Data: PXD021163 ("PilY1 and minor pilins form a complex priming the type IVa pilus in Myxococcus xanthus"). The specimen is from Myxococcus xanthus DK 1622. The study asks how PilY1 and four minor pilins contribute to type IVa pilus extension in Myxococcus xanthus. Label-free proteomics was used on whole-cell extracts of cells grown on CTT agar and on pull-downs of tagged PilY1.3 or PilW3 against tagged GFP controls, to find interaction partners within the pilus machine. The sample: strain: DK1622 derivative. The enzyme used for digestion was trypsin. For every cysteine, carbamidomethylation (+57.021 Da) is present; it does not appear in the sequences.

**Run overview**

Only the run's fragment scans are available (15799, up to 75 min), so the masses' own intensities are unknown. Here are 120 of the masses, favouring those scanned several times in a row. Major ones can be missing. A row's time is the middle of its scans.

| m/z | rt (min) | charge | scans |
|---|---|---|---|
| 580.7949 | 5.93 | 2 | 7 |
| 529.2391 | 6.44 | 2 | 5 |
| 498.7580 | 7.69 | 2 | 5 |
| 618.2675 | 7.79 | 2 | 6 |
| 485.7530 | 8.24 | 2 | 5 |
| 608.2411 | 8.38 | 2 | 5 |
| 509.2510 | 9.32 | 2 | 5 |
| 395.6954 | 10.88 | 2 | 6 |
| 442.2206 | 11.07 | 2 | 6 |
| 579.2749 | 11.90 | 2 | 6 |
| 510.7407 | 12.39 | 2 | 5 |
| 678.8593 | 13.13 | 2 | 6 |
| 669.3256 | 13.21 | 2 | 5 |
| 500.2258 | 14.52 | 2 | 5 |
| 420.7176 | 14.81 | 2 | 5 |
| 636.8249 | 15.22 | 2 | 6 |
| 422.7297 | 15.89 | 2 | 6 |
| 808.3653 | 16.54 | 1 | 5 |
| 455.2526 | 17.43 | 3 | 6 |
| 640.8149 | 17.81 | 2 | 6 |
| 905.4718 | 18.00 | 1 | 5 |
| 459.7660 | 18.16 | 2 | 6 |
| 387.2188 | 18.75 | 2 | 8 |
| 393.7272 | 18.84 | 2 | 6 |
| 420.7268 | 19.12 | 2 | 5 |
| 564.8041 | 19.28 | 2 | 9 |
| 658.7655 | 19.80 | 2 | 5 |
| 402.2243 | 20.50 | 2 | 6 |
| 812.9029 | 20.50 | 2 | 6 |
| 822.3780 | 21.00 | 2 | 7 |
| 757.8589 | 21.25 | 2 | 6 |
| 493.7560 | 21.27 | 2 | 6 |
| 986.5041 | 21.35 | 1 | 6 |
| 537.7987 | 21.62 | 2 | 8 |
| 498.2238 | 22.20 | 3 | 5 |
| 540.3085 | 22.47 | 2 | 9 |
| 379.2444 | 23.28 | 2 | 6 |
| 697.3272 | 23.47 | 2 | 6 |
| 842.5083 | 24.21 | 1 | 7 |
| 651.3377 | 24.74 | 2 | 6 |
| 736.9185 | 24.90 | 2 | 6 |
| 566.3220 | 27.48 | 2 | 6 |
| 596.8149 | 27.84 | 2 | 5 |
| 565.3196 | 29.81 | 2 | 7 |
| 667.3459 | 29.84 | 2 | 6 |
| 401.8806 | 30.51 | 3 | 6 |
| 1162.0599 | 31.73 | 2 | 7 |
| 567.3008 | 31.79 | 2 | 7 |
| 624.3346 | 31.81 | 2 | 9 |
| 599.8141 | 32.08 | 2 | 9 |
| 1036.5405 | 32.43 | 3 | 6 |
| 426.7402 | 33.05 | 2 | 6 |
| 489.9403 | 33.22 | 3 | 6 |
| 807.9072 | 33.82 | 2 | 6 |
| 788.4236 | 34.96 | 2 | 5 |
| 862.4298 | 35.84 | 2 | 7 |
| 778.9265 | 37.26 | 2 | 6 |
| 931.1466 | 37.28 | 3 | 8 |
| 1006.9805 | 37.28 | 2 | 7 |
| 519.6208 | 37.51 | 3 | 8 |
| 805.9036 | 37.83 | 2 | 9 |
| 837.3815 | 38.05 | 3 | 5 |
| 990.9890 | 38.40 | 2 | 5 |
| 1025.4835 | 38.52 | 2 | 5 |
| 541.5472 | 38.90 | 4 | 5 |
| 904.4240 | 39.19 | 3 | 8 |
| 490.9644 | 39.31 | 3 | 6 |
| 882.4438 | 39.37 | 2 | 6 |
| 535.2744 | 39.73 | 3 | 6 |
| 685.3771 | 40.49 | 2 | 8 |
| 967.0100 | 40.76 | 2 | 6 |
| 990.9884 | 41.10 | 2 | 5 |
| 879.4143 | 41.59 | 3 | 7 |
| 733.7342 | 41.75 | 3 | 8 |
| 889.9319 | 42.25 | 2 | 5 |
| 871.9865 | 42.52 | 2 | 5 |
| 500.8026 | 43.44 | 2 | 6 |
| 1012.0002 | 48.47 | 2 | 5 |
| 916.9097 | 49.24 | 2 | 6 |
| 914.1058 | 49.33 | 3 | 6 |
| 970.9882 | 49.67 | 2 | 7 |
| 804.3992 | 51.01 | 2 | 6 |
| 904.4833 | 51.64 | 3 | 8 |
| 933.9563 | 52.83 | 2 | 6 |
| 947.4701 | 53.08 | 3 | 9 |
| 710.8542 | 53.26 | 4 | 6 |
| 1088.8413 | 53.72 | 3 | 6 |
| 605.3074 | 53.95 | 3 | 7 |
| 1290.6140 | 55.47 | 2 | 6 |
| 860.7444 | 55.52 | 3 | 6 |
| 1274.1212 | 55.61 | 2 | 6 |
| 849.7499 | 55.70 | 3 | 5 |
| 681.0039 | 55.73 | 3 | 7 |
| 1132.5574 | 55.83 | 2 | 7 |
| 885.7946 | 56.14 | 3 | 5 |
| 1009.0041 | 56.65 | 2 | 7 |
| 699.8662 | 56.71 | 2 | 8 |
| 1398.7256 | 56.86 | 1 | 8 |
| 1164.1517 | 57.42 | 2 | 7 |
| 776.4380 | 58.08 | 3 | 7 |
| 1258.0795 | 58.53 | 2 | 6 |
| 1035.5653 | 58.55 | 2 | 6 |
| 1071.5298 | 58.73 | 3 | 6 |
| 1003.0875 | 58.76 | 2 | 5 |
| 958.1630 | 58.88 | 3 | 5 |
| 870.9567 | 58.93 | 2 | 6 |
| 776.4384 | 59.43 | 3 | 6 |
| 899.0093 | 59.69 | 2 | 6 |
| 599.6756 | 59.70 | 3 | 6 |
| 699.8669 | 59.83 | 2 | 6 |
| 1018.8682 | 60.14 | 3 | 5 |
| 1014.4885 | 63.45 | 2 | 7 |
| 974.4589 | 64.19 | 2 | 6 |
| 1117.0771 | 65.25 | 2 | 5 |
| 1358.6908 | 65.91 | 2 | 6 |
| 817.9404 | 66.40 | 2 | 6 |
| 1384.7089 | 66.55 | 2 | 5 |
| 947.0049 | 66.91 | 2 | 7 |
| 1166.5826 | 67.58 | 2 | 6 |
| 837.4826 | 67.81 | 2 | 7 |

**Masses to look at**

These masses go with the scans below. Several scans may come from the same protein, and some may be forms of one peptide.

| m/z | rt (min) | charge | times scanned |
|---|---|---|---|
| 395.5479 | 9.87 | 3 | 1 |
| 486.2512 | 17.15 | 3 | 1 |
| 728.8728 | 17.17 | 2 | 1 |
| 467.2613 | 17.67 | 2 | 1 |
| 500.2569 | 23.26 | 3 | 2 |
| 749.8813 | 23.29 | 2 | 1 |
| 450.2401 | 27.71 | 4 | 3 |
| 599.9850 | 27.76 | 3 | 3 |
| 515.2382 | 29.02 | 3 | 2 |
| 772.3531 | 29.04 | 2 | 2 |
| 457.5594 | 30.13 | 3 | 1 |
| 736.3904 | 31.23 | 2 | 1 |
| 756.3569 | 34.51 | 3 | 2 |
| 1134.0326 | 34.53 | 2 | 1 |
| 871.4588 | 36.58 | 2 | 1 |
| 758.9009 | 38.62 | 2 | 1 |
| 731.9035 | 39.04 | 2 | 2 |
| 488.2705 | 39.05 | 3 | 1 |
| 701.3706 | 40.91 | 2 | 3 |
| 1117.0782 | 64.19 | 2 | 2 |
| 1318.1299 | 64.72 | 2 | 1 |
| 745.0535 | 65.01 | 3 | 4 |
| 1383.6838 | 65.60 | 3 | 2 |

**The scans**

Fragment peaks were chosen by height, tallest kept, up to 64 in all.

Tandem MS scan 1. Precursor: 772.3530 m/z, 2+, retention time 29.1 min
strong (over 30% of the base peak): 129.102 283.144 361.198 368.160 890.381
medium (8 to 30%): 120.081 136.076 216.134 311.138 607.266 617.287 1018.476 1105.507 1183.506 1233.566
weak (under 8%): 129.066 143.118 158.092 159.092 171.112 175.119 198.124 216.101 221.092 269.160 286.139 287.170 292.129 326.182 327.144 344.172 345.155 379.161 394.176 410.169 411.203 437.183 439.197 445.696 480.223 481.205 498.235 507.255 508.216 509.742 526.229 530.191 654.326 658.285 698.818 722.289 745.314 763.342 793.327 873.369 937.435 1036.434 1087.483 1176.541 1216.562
Likeliest peptide: FYGASKPADMDWR, very strong
Source protein: Lipoprotein (MXAN_6709, Q1CXP7)
Matched peaks: y2 = 361.20, y7 = 890.38, b3 = 368.16, a2 = 283.14, internal SK = 216.13, immonium F = 120.08, immonium Y = 136.08, y11 = 1233.57, y9 = 1105.51, b2 = 311.14, y4 = 607.27, y8 = 1018.48, y11++ = 617.29, b11 = 1183.51, internal SK-H2O = 198.12, y1 = 175.12, y12++ = 698.82, a4 = 411.20, b4 = 439.20, internal YGA = 292.13, internal PADMD = 530.19, internal YGAS = 379.16, y6 = 793.33, a5 = 498.24, b5 = 526.23, y5 = 722.29, y10 = 1176.54, internal YG = 221.09, b5-H2O = 508.22, y7-NH3++ = 437.18, b6 = 654.33, y7++ = 445.70, b9 = 937.44, y2-NH3 = 344.17, internal ASK = 287.17, y8++ = 509.74, precursor-H2O++ = 763.34, internal ASK-H2O = 269.16, y1-NH3 = 158.09, internal GA = 129.07, immonium W = 159.09

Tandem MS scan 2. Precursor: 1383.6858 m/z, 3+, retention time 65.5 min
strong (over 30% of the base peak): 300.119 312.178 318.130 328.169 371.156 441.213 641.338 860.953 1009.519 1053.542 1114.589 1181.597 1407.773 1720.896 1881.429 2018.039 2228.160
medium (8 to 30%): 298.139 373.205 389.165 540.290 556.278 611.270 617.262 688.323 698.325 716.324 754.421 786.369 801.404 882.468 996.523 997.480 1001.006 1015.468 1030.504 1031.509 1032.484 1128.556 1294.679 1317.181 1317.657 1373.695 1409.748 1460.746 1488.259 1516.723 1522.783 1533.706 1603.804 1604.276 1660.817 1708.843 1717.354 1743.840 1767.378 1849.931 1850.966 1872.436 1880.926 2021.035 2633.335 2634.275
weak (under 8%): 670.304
Likeliest peptide: SETAPMVLDTEGTAIFEEPIPAEPTDLLQGNQLTVEHR, very strong
Source protein: Lipoprotein (MXAN_6709, Q1CXP7)
Matched peaks: y18++ = 1009.52, y18 = 2018.04, b3-H2O = 300.12, y15 = 1720.90, y9 = 1053.54, y34++ isotope = 1881.43, b4-H2O = 371.16, y15++ = 860.95, internal PMV = 328.17, y10 = 1181.60, y20 = 2228.16, b3 = 318.13, y20++ = 1114.59, y12 = 1407.77, y3 = 441.21, y2 = 312.18, y5 = 641.34, internal PMVLD = 556.28, internal PAE = 298.14, y11 = 1294.68, y31++ = 1717.35, y4 = 540.29, y23++ = 1317.18, y6 = 754.42, y34++ = 1880.93, b7-H2O = 698.33, y7 = 882.47, y27++ = 1488.26, b7 = 716.32, y16 = 1849.93, y31-NH3++ = 1708.84, internal PAEPTD = 611.27, y18-NH3++ = 1001.01, b15 = 1516.72, b4 = 389.17, y34-NH3++ = 1872.44, y13 = 1522.78, y30++ = 1660.82, b6 = 617.26, y23 = 2633.34, y24++ = 1373.70, y8 = 996.52

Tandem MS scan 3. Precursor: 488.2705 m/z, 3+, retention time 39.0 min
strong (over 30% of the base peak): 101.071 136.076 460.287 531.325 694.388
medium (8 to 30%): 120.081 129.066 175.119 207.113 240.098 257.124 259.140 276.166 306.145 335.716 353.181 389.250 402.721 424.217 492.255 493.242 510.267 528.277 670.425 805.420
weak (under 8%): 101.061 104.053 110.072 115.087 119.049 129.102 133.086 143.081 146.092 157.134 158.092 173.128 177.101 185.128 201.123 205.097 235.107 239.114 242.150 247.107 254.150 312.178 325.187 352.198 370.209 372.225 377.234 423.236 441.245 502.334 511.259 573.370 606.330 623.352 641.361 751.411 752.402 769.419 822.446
Likeliest peptide: QQLASLQYAALTR, very strong
Source protein: Lipoprotein (MXAN_6709, Q1CXP7)
Matched peaks: immonium Y = 136.08, y6 = 694.39, y4 = 460.29, y5 = 531.33, a1 = 101.07, y3 = 389.25, y1 = 175.12, b3-NH3 = 353.18, b5-H2O = 510.27, b5 = 528.28, y2 = 276.17, y2-NH3 = 259.14, y7-NH3 = 805.42, b2-NH3 = 240.10, b2 = 257.12, internal YA-CO = 207.11, b4-NH3 = 424.22, y7-H2O++ = 402.72, internal YAA = 306.15, internal QL = 242.15, internal YA = 235.11, b6-H2O = 623.35, y7 = 822.45, b7 = 769.42, b2-H2O = 239.11, b7-H2O = 751.41, b6 = 641.36, b3 = 370.21, b4-H2O = 423.24, internal SL-CO = 173.13, b4 = 441.25, y1-NH3 = 158.09, y3-NH3 = 372.23, internal LA-CO = 157.13, internal AA-CO = 115.09, internal SL = 201.12, internal LA = 185.13, b3-H2O = 352.20, internal AA = 143.08

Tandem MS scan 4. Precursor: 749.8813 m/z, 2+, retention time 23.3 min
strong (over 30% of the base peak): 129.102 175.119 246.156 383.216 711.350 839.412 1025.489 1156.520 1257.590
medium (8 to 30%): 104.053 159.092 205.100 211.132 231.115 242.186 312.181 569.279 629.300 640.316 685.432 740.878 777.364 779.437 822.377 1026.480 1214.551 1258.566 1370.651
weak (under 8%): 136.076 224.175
Likeliest peptide: KLTMWQAAADAHR, very strong
Source protein: Lipoprotein (MXAN_6709, Q1CXP7)
Matched peaks: y9 = 1025.49, y3 = 383.22, y11 = 1257.59, y8 = 839.41, y7 = 711.35, y1 = 175.12, y10 = 1156.52, y6 = 640.32, immonium W = 159.09, b2 = 242.19, y12 = 1370.65, y8-NH3 = 822.38, precursor-H2O++ = 740.88, y2 = 312.18, y11++ = 629.30, y5 = 569.28, immonium M = 104.05, b2-H2O = 224.18

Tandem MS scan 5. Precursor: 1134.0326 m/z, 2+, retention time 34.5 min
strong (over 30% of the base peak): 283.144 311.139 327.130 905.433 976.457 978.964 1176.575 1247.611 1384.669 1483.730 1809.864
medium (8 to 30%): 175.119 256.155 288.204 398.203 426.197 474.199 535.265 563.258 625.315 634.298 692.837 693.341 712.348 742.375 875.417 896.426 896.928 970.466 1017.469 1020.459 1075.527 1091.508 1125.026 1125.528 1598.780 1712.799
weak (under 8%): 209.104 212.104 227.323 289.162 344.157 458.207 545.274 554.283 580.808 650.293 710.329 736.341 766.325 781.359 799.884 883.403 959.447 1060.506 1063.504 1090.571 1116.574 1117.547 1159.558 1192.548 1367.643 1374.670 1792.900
Likeliest peptide: FYFPNDVHATVTYSAQHNR, very strong
Source protein: Lipoprotein (MXAN_6709, Q1CXP7)
Matched peaks: y12 = 1384.67, y16++ = 905.43, y11 = 1247.61, y10 = 1176.58, internal PND = 327.13, y8 = 976.46, a2 = 283.14, b2 = 311.14, y16 = 1809.86, y13 = 1483.73, y17++ = 978.96, y9 = 1075.53, internal PNDV = 426.20, internal FPND = 474.20, precursor-NH3++ = 1125.53, y1 = 175.12, y6 = 712.35, y7 = 875.42, b8 = 1020.46, internal PNDVH = 563.26, y12++ isotope = 693.34, y16-NH3++ = 896.93, b9 = 1091.51, y13++ = 742.38, y12++ = 692.84, y16-H2O++ = 896.43, precursor-H2O++ = 1125.03, y15 = 1712.80, y5 = 625.32, y17-NH3++ = 970.47, internal PNDVHA = 634.30, y14 = 1598.78, y12-NH3 = 1367.64, internal PN = 212.10, b10 = 1192.55, y18++ = 1060.51, y14++ = 799.88, y4 = 554.28, internal HA = 209.10, y10-NH3 = 1159.56, y2 = 289.16, b7 = 883.40, a9 = 1063.50, b3 = 458.21, b6-H2O = 766.33

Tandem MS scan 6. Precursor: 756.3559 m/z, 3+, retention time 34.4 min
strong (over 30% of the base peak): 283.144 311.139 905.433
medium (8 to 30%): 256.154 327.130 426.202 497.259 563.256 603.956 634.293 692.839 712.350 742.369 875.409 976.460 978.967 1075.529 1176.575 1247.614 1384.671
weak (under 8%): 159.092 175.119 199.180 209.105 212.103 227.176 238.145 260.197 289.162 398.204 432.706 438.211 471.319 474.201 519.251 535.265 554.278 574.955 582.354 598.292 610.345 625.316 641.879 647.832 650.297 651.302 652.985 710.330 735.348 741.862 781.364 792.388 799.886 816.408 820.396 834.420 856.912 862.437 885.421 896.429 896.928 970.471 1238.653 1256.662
Same neutral mass as scan 5, in a different charge state and at about the same time. The peaks in common include that scan's y10, y11, y12, y12++, y13++, y14++, y16++ and y17++.
Likeliest peptide: FYFPNDVHATVTYSAQHNR, very strong
Source protein: Lipoprotein (MXAN_6709, Q1CXP7)
Matched peaks: a2 = 283.14, b2 = 311.14, y16++ = 905.43, y8 = 976.46, y11 = 1247.61, y10 = 1176.58, y12 = 1384.67, internal PND = 327.13, y17++ = 978.97, y12++ = 692.84, y6 = 712.35, y7 = 875.41, y9 = 1075.53, internal PNDVHA = 634.29, y13++ = 742.37, internal PNDVH = 563.26, y16+++ = 603.96, y5 = 625.32, y4 = 554.28, y16-NH3++ = 896.93, y2 = 289.16, y1 = 175.12, y15++ = 856.91, internal HA = 209.11, y14++ = 799.89, internal PN = 212.10, y16-H2O++ = 896.43, y17+++ = 652.99, internal FPND = 474.20, y7++ = 438.21

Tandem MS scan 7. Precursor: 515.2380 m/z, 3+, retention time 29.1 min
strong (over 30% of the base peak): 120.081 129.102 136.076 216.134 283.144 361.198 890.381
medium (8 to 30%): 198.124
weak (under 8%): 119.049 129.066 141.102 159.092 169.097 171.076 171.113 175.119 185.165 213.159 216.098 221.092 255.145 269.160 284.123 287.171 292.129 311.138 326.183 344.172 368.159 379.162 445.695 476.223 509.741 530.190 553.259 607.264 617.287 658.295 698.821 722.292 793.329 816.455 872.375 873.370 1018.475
The same neutral mass as scan 1, in a different charge state and at about the same time. Recurring here: scan 1's y5, y6, y7, y7++, y8, y8++, y11++ and y12++.
Likeliest peptide: FYGASKPADMDWR, very strong
Source protein: Lipoprotein (MXAN_6709, Q1CXP7)
Matched peaks: immonium F = 120.08, immonium Y = 136.08, y7 = 890.38, y2 = 361.20, a2 = 283.14, internal SK = 216.13, internal SK-H2O = 198.12, y11++ = 617.29, y4 = 607.26, y1 = 175.12, internal PADMD = 530.19, y6 = 793.33, internal YG = 221.09, b2 = 311.14, y7++ = 445.70, y5 = 722.29, y12++ = 698.82, internal YGA = 292.13, y8++ = 509.74, internal GA = 129.07, internal YGAS = 379.16, internal PA = 169.10, y2-NH3 = 344.17, y8 = 1018.48, internal GAS = 216.10, internal PAD = 284.12, immonium W = 159.09, internal ASK-H2O = 269.16, internal PA-CO = 141.10, y3 = 476.22, b3 = 368.16, y9++ = 553.26, internal ASK = 287.17, y7-H2O = 872.38

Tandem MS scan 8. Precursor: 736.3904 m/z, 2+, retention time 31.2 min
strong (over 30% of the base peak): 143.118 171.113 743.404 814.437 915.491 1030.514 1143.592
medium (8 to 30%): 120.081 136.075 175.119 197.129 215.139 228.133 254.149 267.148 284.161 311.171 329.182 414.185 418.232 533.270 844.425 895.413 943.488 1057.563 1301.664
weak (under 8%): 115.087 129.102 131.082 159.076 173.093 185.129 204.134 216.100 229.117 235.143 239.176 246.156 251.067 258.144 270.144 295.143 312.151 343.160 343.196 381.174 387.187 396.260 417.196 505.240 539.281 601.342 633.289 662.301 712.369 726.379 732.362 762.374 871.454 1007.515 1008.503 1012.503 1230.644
Likeliest peptide: AVGTLDTAPLGATER, very strong
Source protein: FG-GAP repeat protein (MXAN_5182, Q1D1Y8)
Matched peaks: y7 = 743.40, y10 = 1030.51, a2 = 143.12, y9 = 915.49, y11 = 1143.59, b2 = 171.11, y8 = 814.44, y1 = 175.12, y13 = 1301.66, b4-H2O = 311.17, internal TL = 215.14, b3 = 228.13, b4 = 329.18, y5 = 533.27, internal TL-H2O = 197.13, internal GT = 159.08, internal GTLD = 387.19, internal LD = 229.12, internal LGAT = 343.20, y7-NH3 = 726.38, internal TAP = 270.14, y10-H2O = 1012.50, b6-H2O = 539.28, internal VGT = 258.14, internal TA = 173.09, internal GT-CO = 131.08

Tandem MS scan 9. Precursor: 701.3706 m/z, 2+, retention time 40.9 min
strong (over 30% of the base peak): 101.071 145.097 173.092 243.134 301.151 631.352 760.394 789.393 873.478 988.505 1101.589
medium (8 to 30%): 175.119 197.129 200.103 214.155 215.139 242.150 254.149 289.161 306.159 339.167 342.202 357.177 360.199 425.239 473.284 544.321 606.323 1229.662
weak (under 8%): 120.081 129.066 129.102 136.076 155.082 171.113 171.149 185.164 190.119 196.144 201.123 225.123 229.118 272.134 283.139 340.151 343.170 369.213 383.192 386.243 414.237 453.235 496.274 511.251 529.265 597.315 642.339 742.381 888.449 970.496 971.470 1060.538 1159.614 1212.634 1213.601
Likeliest peptide: IEVATVPTVADMR, very strong
Source protein: DEAD-box ATP-dependent RNA helicase RhpA (deaD, Q1D5I0)
Matched peaks: y7 = 789.39, b2 = 243.13, y1 = 175.12, y2 = 306.16, a2 = 215.14, b3 = 342.20, y10 = 1060.54, y11 = 1159.61, b2-H2O = 225.12, b5-H2O = 496.27

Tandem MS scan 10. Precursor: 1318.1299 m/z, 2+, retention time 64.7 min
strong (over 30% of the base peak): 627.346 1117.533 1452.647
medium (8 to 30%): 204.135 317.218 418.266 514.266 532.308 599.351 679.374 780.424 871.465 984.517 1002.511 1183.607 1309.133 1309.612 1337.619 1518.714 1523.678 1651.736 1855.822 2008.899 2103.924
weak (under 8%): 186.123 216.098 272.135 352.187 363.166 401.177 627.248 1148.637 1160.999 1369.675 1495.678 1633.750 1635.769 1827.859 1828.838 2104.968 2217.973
Likeliest peptide: RDELLPFMDGYDAQGFTFNTLGK, very strong
Source protein: Lipoprotein (MXAN_6709, Q1CXP7)
Matched peaks: b5 = 627.35, b9 = 1117.53, b12 = 1452.65, y2 = 204.14, a5 = 599.35, precursor-NH3++ = 1309.61, b14 = 1651.74, b8 = 1002.51, y7 = 780.42, y11 = 1183.61, y4 = 418.27, y3 = 317.22, b16 = 1855.82, b4 = 514.27, y14 = 1518.71, y5 = 532.31, b13 = 1523.68, y6 = 679.37, b7 = 871.47, y9 = 984.52, y18 = 2008.90, precursor-H2O++ = 1309.13, b18 = 2103.92, b11 = 1337.62, b2 = 272.14, b3 = 401.18, internal TFN = 363.17, y15 = 1633.75, y2-H2O = 186.12, b19 = 2217.97, y19-NH3 = 2104.97, a13 = 1495.68, internal NT = 216.10

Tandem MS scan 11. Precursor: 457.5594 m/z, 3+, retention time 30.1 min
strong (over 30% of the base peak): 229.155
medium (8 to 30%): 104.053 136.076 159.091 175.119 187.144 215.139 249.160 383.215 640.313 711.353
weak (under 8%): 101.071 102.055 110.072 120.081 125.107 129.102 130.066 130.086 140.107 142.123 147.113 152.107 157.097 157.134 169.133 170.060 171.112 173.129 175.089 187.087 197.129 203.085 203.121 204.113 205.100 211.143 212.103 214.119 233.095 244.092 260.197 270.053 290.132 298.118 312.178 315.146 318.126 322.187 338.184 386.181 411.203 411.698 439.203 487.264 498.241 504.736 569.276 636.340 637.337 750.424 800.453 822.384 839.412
Compared with scan 4, the neutral mass is about 128.09 Da lighter. Shared peaks include scan 4's y1, y2, y3, y5, y6, y7 and y8.
Likeliest peptide: LTMWQAAADAHR, very strong
Source protein: Lipoprotein (MXAN_6709, Q1CXP7)
Matched peaks: immonium W = 159.09, y7 = 711.35, immonium M = 104.05, y1 = 175.12, b2 = 215.14, a2 = 187.14, y6 = 640.31, y3 = 383.22, y5 = 569.28, y8 = 839.41, b2-H2O = 197.13, y4 = 498.24, y8-NH3 = 822.38, immonium Q = 101.07, y8-NH3++ = 411.70, immonium H = 110.07, y8-H2O++ = 411.20, y2 = 312.18, y10+++ = 386.18, internal AAA = 214.12, y9-NH3++ = 504.74

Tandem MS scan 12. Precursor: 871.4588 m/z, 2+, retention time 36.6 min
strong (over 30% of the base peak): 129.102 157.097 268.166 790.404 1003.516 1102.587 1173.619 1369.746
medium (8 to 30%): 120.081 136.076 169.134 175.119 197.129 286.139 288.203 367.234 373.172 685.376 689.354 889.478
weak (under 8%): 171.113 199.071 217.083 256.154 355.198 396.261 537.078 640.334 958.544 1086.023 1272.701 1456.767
Likeliest peptide: GVESPVAVNVTGGSAELR, very strong
Source protein: FG-GAP repeat protein (MXAN_5182, Q1D1Y8)
Matched peaks: y10 = 1003.52, y11 = 1102.59, y12 = 1173.62, y8 = 790.40, y14 = 1369.75, b2 = 157.10, a2 = 129.10, internal PVA = 268.17, y7 = 689.35, y9 = 889.48, y14++ = 685.38, y1 = 175.12, internal PV = 197.13, y2 = 288.20, b3 = 286.14, internal PV-CO = 169.13, b4 = 373.17, internal PVAV = 367.23, internal ES = 217.08, internal SPVA = 355.20, y15 = 1456.77, y13 = 1272.70, internal ES-H2O = 199.07, b7 = 640.33, internal VA = 171.11

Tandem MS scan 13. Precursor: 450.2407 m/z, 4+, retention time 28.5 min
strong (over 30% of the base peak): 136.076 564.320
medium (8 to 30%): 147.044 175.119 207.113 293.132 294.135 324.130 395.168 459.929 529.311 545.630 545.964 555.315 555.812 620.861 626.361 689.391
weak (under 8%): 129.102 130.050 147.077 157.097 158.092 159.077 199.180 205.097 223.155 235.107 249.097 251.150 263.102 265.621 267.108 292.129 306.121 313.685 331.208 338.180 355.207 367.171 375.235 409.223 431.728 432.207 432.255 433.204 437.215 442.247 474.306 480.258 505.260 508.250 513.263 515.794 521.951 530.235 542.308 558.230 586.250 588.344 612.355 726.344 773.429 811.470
Likeliest peptide: YAGEHLPTRFPPTGVR, weak; else YAGEHIPTRFPPTGVR, weak
Mass alone cannot separate the I and L versions.
Source protein: Lipoprotein (MXAN_6709, Q1CXP7)
Matched peaks for the first candidate: immonium Y = 136.08, y10++ = 564.32, y11++ = 620.86, a2 = 207.11, y15+++ isotope = 545.96, y1 = 175.12, y15+++ = 545.63, y6 = 626.36, internal GEH = 324.13, y5 = 529.31, y10-H2O++ isotope = 555.81, y12++ = 689.39, y10-H2O++ = 555.32, internal AGEH = 395.17, y12+++ = 459.93, b5 = 558.23, internal HL = 251.15, internal HL-CO = 223.16, y14+++ = 521.95, internal GV-CO = 129.10, b3 = 292.13, internal GEH-H2O = 306.12, y7 = 773.43, y6++ = 313.69, internal GV = 157.10, b2 = 235.11, y3 = 331.21, internal EH = 267.11, y4 = 432.26, internal EH-H2O = 249.10, internal PTR = 355.21, a5 = 530.24, y1-NH3 = 158.09, y9++ = 515.79, internal GEHL = 437.22, internal TG = 159.08, b9++ = 513.26

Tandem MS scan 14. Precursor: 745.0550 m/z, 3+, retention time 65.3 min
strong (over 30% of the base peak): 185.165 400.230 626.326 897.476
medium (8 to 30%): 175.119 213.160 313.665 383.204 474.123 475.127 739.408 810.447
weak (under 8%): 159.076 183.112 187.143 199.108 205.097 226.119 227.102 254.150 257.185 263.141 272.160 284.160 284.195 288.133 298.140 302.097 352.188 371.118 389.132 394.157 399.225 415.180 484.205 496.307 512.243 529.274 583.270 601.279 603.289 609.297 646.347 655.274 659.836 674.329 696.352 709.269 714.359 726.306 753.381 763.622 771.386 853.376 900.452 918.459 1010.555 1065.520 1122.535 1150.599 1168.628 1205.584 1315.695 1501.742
Likeliest peptide: VIADDSIGFFGTLSALPEPQR, very strong
Source protein: Lipoprotein (MXAN_6709, Q1CXP7)
Matched peaks: y5 = 626.33, a2 = 185.17, y3 = 400.23, y8 = 897.48, b2 = 213.16, y6 = 739.41, y7 = 810.45, y5++ = 313.67, y3-NH3 = 383.20, y1 = 175.12, b9 = 918.46, internal PE = 227.10, y9 = 1010.56, b3 = 284.20, y4 = 529.27, y11 = 1168.63, b8 = 771.39, b12-H2O = 1205.58, internal PE-CO = 199.11, internal GTL-H2O = 254.15, internal ADDS = 389.13, y5-NH3 = 609.30, b6 = 601.28, internal PQ = 226.12, b7 = 714.36, b9-H2O = 900.45, b10 = 1065.52, b6-H2O = 583.27, y11-H2O = 1150.60, y12 = 1315.70, b11 = 1122.54, internal ADD = 302.10, b7-H2O = 696.35, internal GTL = 272.16, internal IADD = 415.18, internal GF = 205.10, b4 = 399.23, internal GT = 159.08, y4-NH3 = 512.24, b8-H2O = 753.38

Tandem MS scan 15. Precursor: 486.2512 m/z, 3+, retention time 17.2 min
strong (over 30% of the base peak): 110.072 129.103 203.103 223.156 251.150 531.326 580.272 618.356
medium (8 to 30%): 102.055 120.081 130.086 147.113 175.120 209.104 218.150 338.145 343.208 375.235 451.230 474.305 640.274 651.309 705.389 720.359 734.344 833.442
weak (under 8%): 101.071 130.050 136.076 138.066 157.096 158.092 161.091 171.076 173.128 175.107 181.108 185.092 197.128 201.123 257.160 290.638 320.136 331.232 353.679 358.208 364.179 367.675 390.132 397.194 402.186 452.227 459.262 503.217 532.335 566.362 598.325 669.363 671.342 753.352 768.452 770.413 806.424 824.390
Likeliest peptide: HAELEATSSGVTVR, very strong
Source protein: FHA domain/tetratricopeptide repeat protein (MXAN_3108, Q1D7R2)
Matched peaks: immonium H = 110.07, internal GV-CO = 129.10, y5 = 531.33, y6 = 618.36, b5 = 580.27, y7 = 705.39, y3 = 375.24, y1 = 175.12, b2 = 209.10, b4 = 451.23, b6 = 651.31, immonium E = 102.06, b3 = 338.15, y4 = 474.31, b7-H2O = 734.34, b3-H2O = 320.14, b5++ = 290.64, internal VT = 201.12, internal VT-CO = 173.13, b7-H2O++ = 367.68, a2 = 181.11, y2-NH3 = 257.16, y1-NH3 = 158.09, internal GV = 157.10, y3-NH3 = 358.21
Another precursor seems to contribute: HLMEELAK, charge 2, m/z 485.75; its peaks: y1 = 147.11, y2 = 218.15, b2 = 251.15, y3 = 331.23, b5 = 640.27, y6 = 720.36, y7 = 833.44

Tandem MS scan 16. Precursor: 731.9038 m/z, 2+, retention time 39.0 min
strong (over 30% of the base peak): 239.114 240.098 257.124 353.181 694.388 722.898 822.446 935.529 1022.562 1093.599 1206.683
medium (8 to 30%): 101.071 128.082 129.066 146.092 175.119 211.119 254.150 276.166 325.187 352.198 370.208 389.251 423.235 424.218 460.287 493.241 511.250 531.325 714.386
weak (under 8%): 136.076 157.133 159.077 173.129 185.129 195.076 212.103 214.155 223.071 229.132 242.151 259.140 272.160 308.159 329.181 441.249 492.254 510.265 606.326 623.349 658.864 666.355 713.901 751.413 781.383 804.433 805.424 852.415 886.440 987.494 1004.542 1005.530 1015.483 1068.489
Same neutral mass as scan 3, in a different charge state and at about the same time. Recurring here: that scan's b4, y1, y2, y3, y4, y5, y6 and y7.
Likeliest peptide: QQLASLQYAALTR, very strong
Source protein: Lipoprotein (MXAN_6709, Q1CXP7)
Matched peaks: precursor-H2O++ = 722.90, y9 = 1022.56, b3-NH3 = 353.18, y10 = 1093.60, y11 = 1206.68, y7 = 822.45, b2-NH3 = 240.10, b2-H2O = 239.11, y6 = 694.39, b2 = 257.12, y8 = 935.53, b4-NH3 = 424.22, y5 = 531.33, b3-H2O = 352.20, a1 = 101.07, y1 = 175.12, y4 = 460.29, b4-H2O = 423.24, b3 = 370.21, y2 = 276.17, y3 = 389.25, internal LAS-H2O = 254.15, b5-NH3 = 511.25, y7-NH3 = 805.42, internal QL = 242.15, internal LAS = 272.16, immonium Y = 136.08, b7-H2O = 751.41, internal SLQ = 329.18, a2 = 229.13, b5-H2O = 510.27, y7-H2O = 804.43, internal LA = 185.13, internal AS = 159.08, y2-NH3 = 259.14, y12-H2O++ = 658.86, y9-NH3 = 1005.53, b6-H2O = 623.35, internal QL-CO = 214.16, b4 = 441.25, internal LA-CO = 157.13

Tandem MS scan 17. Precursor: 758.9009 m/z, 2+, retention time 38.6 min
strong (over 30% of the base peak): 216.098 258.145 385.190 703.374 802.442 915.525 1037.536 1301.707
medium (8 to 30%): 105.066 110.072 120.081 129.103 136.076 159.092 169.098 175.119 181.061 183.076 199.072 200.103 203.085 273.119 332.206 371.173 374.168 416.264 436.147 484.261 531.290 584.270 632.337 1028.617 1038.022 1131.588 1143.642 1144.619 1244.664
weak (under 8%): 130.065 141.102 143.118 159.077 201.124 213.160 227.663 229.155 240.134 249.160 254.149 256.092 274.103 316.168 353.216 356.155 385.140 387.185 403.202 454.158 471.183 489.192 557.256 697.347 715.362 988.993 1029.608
Likeliest peptide: SQGTDLLVATDVAAR, very strong
Source protein: DEAD-box ATP-dependent RNA helicase RhpA (deaD, Q1D5I0)
Matched peaks: y8 = 802.44, y7 = 703.37, y9 = 915.53, b2 = 216.10, y13 = 1301.71, y4 = 416.26, y11 = 1143.64, y6 = 632.34, y10 = 1028.62, y1 = 175.12, b3 = 273.12, b2-NH3 = 199.07, y5 = 531.29, b6-H2O = 584.27, b4 = 374.17, internal GTDL = 387.19, internal GTD = 274.10, b5-H2O = 471.18, internal LV = 213.16, b7-H2O = 697.35, b3-NH3 = 256.09, b5 = 489.19, b4-H2O = 356.16, internal GT = 159.08, b7 = 715.36

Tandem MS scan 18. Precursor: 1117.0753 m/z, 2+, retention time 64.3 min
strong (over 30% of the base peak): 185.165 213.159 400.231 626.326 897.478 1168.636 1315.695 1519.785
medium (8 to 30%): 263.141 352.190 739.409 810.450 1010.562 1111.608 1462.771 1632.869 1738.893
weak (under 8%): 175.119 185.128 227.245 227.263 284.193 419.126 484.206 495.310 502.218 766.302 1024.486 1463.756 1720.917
The same neutral mass as scan 14, at another charge. The peaks in common include scan 14's y3, y5, y6, y7, y8, y9, y11 and y12.
Likeliest peptide: VIADDSIGFFGTLSALPEPQR, very strong
Source protein: Lipoprotein (MXAN_6709, Q1CXP7)
Matched peaks: y5 = 626.33, y14 = 1519.79, y11 = 1168.64, y3 = 400.23, y12 = 1315.70, a2 = 185.17, y8 = 897.48, b2 = 213.16, y15 = 1632.87, y6 = 739.41, y13 = 1462.77, y7 = 810.45, y10 = 1111.61, y9 = 1010.56, y1 = 175.12, b3 = 284.19, internal IA = 185.13

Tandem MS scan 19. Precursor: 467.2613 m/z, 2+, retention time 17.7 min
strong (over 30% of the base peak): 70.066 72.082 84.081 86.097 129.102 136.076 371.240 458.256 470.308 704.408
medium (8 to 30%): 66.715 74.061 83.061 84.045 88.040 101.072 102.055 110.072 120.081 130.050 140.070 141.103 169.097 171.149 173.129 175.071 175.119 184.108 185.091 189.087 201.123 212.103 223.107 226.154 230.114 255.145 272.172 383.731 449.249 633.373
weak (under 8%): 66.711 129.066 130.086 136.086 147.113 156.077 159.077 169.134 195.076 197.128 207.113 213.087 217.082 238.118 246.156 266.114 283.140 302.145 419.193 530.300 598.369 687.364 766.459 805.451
Likeliest peptide: QTAYVVPR, very strong
Source protein: DEAD-box ATP-dependent RNA helicase RhpA (deaD, Q1D5I0)
Matched peaks: immonium Y = 136.08, immonium P = 70.07, immonium V = 72.08, y4 = 470.31, y6 = 704.41, precursor-H2O++ = 458.26, y3 = 371.24, y1 = 175.12, y5 = 633.37, y2 = 272.17, immonium Q-NH3 = 84.05, a1 = 101.07, b2-H2O = 212.10, y2-NH3 = 255.15, immonium T = 74.06, b2 = 230.11, b3-H2O = 283.14, y7 = 805.45, internal VP-CO = 169.13, internal VP = 197.13, b2-NH3 = 213.09

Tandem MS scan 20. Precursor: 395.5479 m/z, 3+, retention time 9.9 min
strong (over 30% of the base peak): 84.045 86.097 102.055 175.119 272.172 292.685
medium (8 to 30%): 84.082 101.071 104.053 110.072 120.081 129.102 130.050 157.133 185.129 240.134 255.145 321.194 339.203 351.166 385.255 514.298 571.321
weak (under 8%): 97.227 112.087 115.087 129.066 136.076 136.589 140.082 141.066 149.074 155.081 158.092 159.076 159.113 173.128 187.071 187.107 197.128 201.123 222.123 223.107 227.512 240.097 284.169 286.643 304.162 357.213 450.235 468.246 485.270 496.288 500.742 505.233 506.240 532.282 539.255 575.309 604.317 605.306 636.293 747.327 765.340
Likeliest peptide: EKVEQGEIPR, very strong
Source protein: DEAD-box ATP-dependent RNA helicase RhpA (deaD, Q1D5I0)
Matched peaks: immonium L/I = 86.10, y2 = 272.17, immonium E-H2O = 84.05, y1 = 175.12, a1 = 102.06, y3 = 385.26, immonium K-NH3 = 84.08, y5 = 571.32, y2-NH3 = 255.15, b2-H2O = 240.13, b3-H2O = 339.20, immonium Q = 101.07, y4 = 514.30, internal GE = 187.07, y2++ = 136.59, b4-H2O = 468.25, immonium R-NH3 = 112.09, internal KVEQ = 485.27, y4-H2O = 496.29, b3 = 357.21, y1-NH3 = 158.09, internal GE-CO = 159.08

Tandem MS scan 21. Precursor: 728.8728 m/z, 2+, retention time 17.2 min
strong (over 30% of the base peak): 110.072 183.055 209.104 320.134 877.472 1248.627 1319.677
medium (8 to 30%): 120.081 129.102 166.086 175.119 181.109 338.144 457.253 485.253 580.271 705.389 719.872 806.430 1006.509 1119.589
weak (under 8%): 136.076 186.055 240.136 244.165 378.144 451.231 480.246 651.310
The same neutral mass as scan 15, at another charge and at about the same time. The peaks in common include scan 15's b2, b3, b4, b5, b6, y1 and y7.
Likeliest peptide: HAELEATSSGVTVR, very strong
Source protein: FHA domain/tetratricopeptide repeat protein (MXAN_3108, Q1D7R2)
Matched peaks: b2 = 209.10, immonium H = 110.07, y12 = 1248.63, b3-H2O = 320.13, y9 = 877.47, y13 = 1319.68, y11 = 1119.59, y10 = 1006.51, y1 = 175.12, a2 = 181.11, y8 = 806.43, b3 = 338.14, y7 = 705.39, precursor-H2O++ = 719.87, b5 = 580.27, b4 = 451.23, b6 = 651.31

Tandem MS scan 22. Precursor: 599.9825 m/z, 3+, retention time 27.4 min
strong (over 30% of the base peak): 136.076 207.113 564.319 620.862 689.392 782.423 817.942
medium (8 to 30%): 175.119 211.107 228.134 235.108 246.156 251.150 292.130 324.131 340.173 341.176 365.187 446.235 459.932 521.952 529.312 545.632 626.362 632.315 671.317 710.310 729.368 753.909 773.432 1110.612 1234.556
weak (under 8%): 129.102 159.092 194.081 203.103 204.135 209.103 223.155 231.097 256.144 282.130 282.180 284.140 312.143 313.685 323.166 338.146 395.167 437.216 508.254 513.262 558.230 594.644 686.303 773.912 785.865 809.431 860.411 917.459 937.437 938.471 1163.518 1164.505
Likeliest peptide: YAGEHLPTRFPPTGVR, weak; else YAGEHIPTRFPPTGVR, weak
Mass alone cannot separate the I and L versions.
Source protein: Lipoprotein (MXAN_6709, Q1CXP7)
Matched peaks for the first candidate: immonium Y = 136.08, y10++ = 564.32, y14++ = 782.42, a2 = 207.11, y11++ = 620.86, y12++ = 689.39, y15++ = 817.94, y1 = 175.12, y15+++ = 545.63, b2 = 235.11, internal GEH = 324.13, y14+++ = 521.95, y6 = 626.36, y10-NH3 = 1110.61, b3 = 292.13, y7 = 773.43, y5 = 529.31, internal HL = 251.15, y13++ = 753.91, b6 = 671.32, internal HL-CO = 223.16, y6++ = 313.69, y15-NH3++ = 809.43, internal AGEH = 395.17, b5 = 558.23, y14-NH3++ = 773.91, b9++ = 513.26, internal GEHL = 437.22

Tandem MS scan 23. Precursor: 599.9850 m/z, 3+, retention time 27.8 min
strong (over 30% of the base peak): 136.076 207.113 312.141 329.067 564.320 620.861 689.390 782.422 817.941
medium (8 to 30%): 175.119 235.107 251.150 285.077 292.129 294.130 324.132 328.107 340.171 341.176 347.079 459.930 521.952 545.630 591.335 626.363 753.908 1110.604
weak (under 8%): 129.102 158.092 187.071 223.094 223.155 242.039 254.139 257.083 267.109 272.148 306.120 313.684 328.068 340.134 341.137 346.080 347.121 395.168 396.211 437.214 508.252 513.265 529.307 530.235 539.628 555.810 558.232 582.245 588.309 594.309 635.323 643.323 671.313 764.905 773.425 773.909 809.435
Likeliest peptide: YAGEHLPTRFPPTGVR, weak; else YAGEHIPTRFPPTGVR, weak
Mass alone cannot separate the I and L versions.
Source protein: Lipoprotein (MXAN_6709, Q1CXP7)
Matched peaks for the first candidate: immonium Y = 136.08, y10++ = 564.32, y14++ = 782.42, a2 = 207.11, y12++ = 689.39, y11++ = 620.86, y15++ = 817.94, y15+++ = 545.63, internal GEH = 324.13, b2 = 235.11, y1 = 175.12, y14+++ = 521.95, y6 = 626.36, b3 = 292.13, y13++ = 753.91, y10-NH3 = 1110.60, internal HL = 251.15, y7 = 773.43, internal HL-CO = 223.16, y5 = 529.31, precursor-NH3+++ = 594.31, b5 = 558.23, b6 = 671.31, y10-NH3++ = 555.81, internal GEHL = 437.21, a6 = 643.32, y6++ = 313.68, b9++ = 513.27, y14-NH3++ = 773.91, internal AGEH = 395.17, y15-NH3++ = 809.44, y1-NH3 = 158.09, b11++ = 635.32, a5 = 530.24, internal GEH-H2O = 306.12, internal GE = 187.07, internal EH = 267.11

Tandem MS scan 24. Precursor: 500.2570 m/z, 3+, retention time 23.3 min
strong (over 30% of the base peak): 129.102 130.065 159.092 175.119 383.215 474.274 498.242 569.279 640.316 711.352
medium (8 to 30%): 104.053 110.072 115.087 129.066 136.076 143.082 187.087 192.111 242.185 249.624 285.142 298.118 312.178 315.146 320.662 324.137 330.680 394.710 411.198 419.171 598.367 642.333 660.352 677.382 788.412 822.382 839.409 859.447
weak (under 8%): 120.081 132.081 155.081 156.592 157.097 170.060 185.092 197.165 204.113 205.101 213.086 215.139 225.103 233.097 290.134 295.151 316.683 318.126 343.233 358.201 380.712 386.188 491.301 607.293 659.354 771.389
The same neutral mass as scan 4, at another charge and at about the same time. The peaks in common include scan 4's b2, y1, y2, y3, y5, y6, y7 and y8.
Likeliest peptide: KLTMWQAAADAHR, very strong
Source protein: Lipoprotein (MXAN_6709, Q1CXP7)
Matched peaks: y5 = 569.28, y6 = 640.32, immonium W = 159.09, y7 = 711.35, y3 = 383.22, y4 = 498.24, y1 = 175.12, b4 = 474.27, b5 = 660.35, b6 = 788.41, y5++ = 285.14, b5++ = 330.68, b7 = 859.45, immonium H = 110.07, internal AA-CO = 115.09, y8-NH3 = 822.38, y2 = 312.18, internal WQ = 315.15, y6++ = 320.66, internal AA = 143.08, b2 = 242.19, b6++ = 394.71, y3++ = 192.11, y8 = 839.41, immonium M = 104.05, y4++ = 249.62, internal TMW = 419.17, b3 = 343.23, internal MW-CO = 290.13, b6-NH3 = 771.39, y2++ = 156.59, internal TM = 233.10, internal TM-CO = 205.10, internal MW = 318.13, y2-NH3 = 295.15, internal LT = 215.14

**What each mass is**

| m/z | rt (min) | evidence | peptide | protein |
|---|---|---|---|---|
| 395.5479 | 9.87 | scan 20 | EKVEQGEIPR | deaD |
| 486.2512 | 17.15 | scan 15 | HAELEATSSGVTVR | FHA domain/tetratricopeptide repeat protein (Q1D7R2) |
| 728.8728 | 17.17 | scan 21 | HAELEATSSGVTVR | FHA domain/tetratricopeptide repeat protein (Q1D7R2) |
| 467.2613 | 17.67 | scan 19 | QTAYVVPR | deaD |
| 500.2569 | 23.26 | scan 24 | KLTMWQAAADAHR | Lipoprotein (Q1CXP7) |
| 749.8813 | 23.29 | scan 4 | KLTMWQAAADAHR | Lipoprotein (Q1CXP7) |
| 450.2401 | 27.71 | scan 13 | YAGEHLPTRFPPTGVR (I or L uncertain) | Lipoprotein (Q1CXP7) |
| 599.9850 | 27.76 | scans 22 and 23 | YAGEHLPTRFPPTGVR (I or L uncertain) | Lipoprotein (Q1CXP7) |
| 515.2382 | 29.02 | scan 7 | FYGASKPADMDWR | Lipoprotein (Q1CXP7) |
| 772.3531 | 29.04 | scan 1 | FYGASKPADMDWR | Lipoprotein (Q1CXP7) |
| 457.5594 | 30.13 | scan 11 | LTMWQAAADAHR | Lipoprotein (Q1CXP7) |
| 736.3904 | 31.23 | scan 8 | AVGTLDTAPLGATER | FG-GAP repeat protein (Q1D1Y8) |
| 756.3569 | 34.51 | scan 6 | FYFPNDVHATVTYSAQHNR | Lipoprotein (Q1CXP7) |
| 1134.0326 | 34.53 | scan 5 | FYFPNDVHATVTYSAQHNR | Lipoprotein (Q1CXP7) |
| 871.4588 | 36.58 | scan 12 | GVESPVAVNVTGGSAELR | FG-GAP repeat protein (Q1D1Y8) |
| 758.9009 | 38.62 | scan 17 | SQGTDLLVATDVAAR | deaD |
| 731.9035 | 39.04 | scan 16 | QQLASLQYAALTR | Lipoprotein (Q1CXP7) |
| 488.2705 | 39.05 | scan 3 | QQLASLQYAALTR | Lipoprotein (Q1CXP7) |
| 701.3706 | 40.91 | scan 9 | IEVATVPTVADMR | deaD |
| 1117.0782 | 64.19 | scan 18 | VIADDSIGFFGTLSALPEPQR | Lipoprotein (Q1CXP7) |
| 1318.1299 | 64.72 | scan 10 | RDELLPFMDGYDAQGFTFNTLGK | Lipoprotein (Q1CXP7) |
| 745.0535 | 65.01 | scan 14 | VIADDSIGFFGTLSALPEPQR | Lipoprotein (Q1CXP7) |
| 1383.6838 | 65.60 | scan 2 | SETAPMVLDTEGTAIFEEPIPAEPTDLLQGNQLTVEHR | Lipoprotein (Q1CXP7) |

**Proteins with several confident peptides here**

- Scans 1, 2, 3, 4, 5, 6, 7, 10, 11, 13, 14, 16, 18, 22, 23 and 24: 9 peptides of Lipoprotein (MXAN_6709, Q1CXP7). These scans cover residues 107-170, 200-218, 240-275, 362-377 and 425-445 of its 485 residues.
- Scans 8 and 12: 2 peptides of FG-GAP repeat protein (MXAN_5182, Q1D1Y8). These scans cover residues 46-63 and 281-295 of its 452 residues.
- Scans 9, 17, 19 and 20: 4 peptides of DEAD-box ATP-dependent RNA helicase RhpA (deaD, Q1D5I0). These scans cover residues 253-262, 265-272, 336-350 and 411-423 of its 602 residues.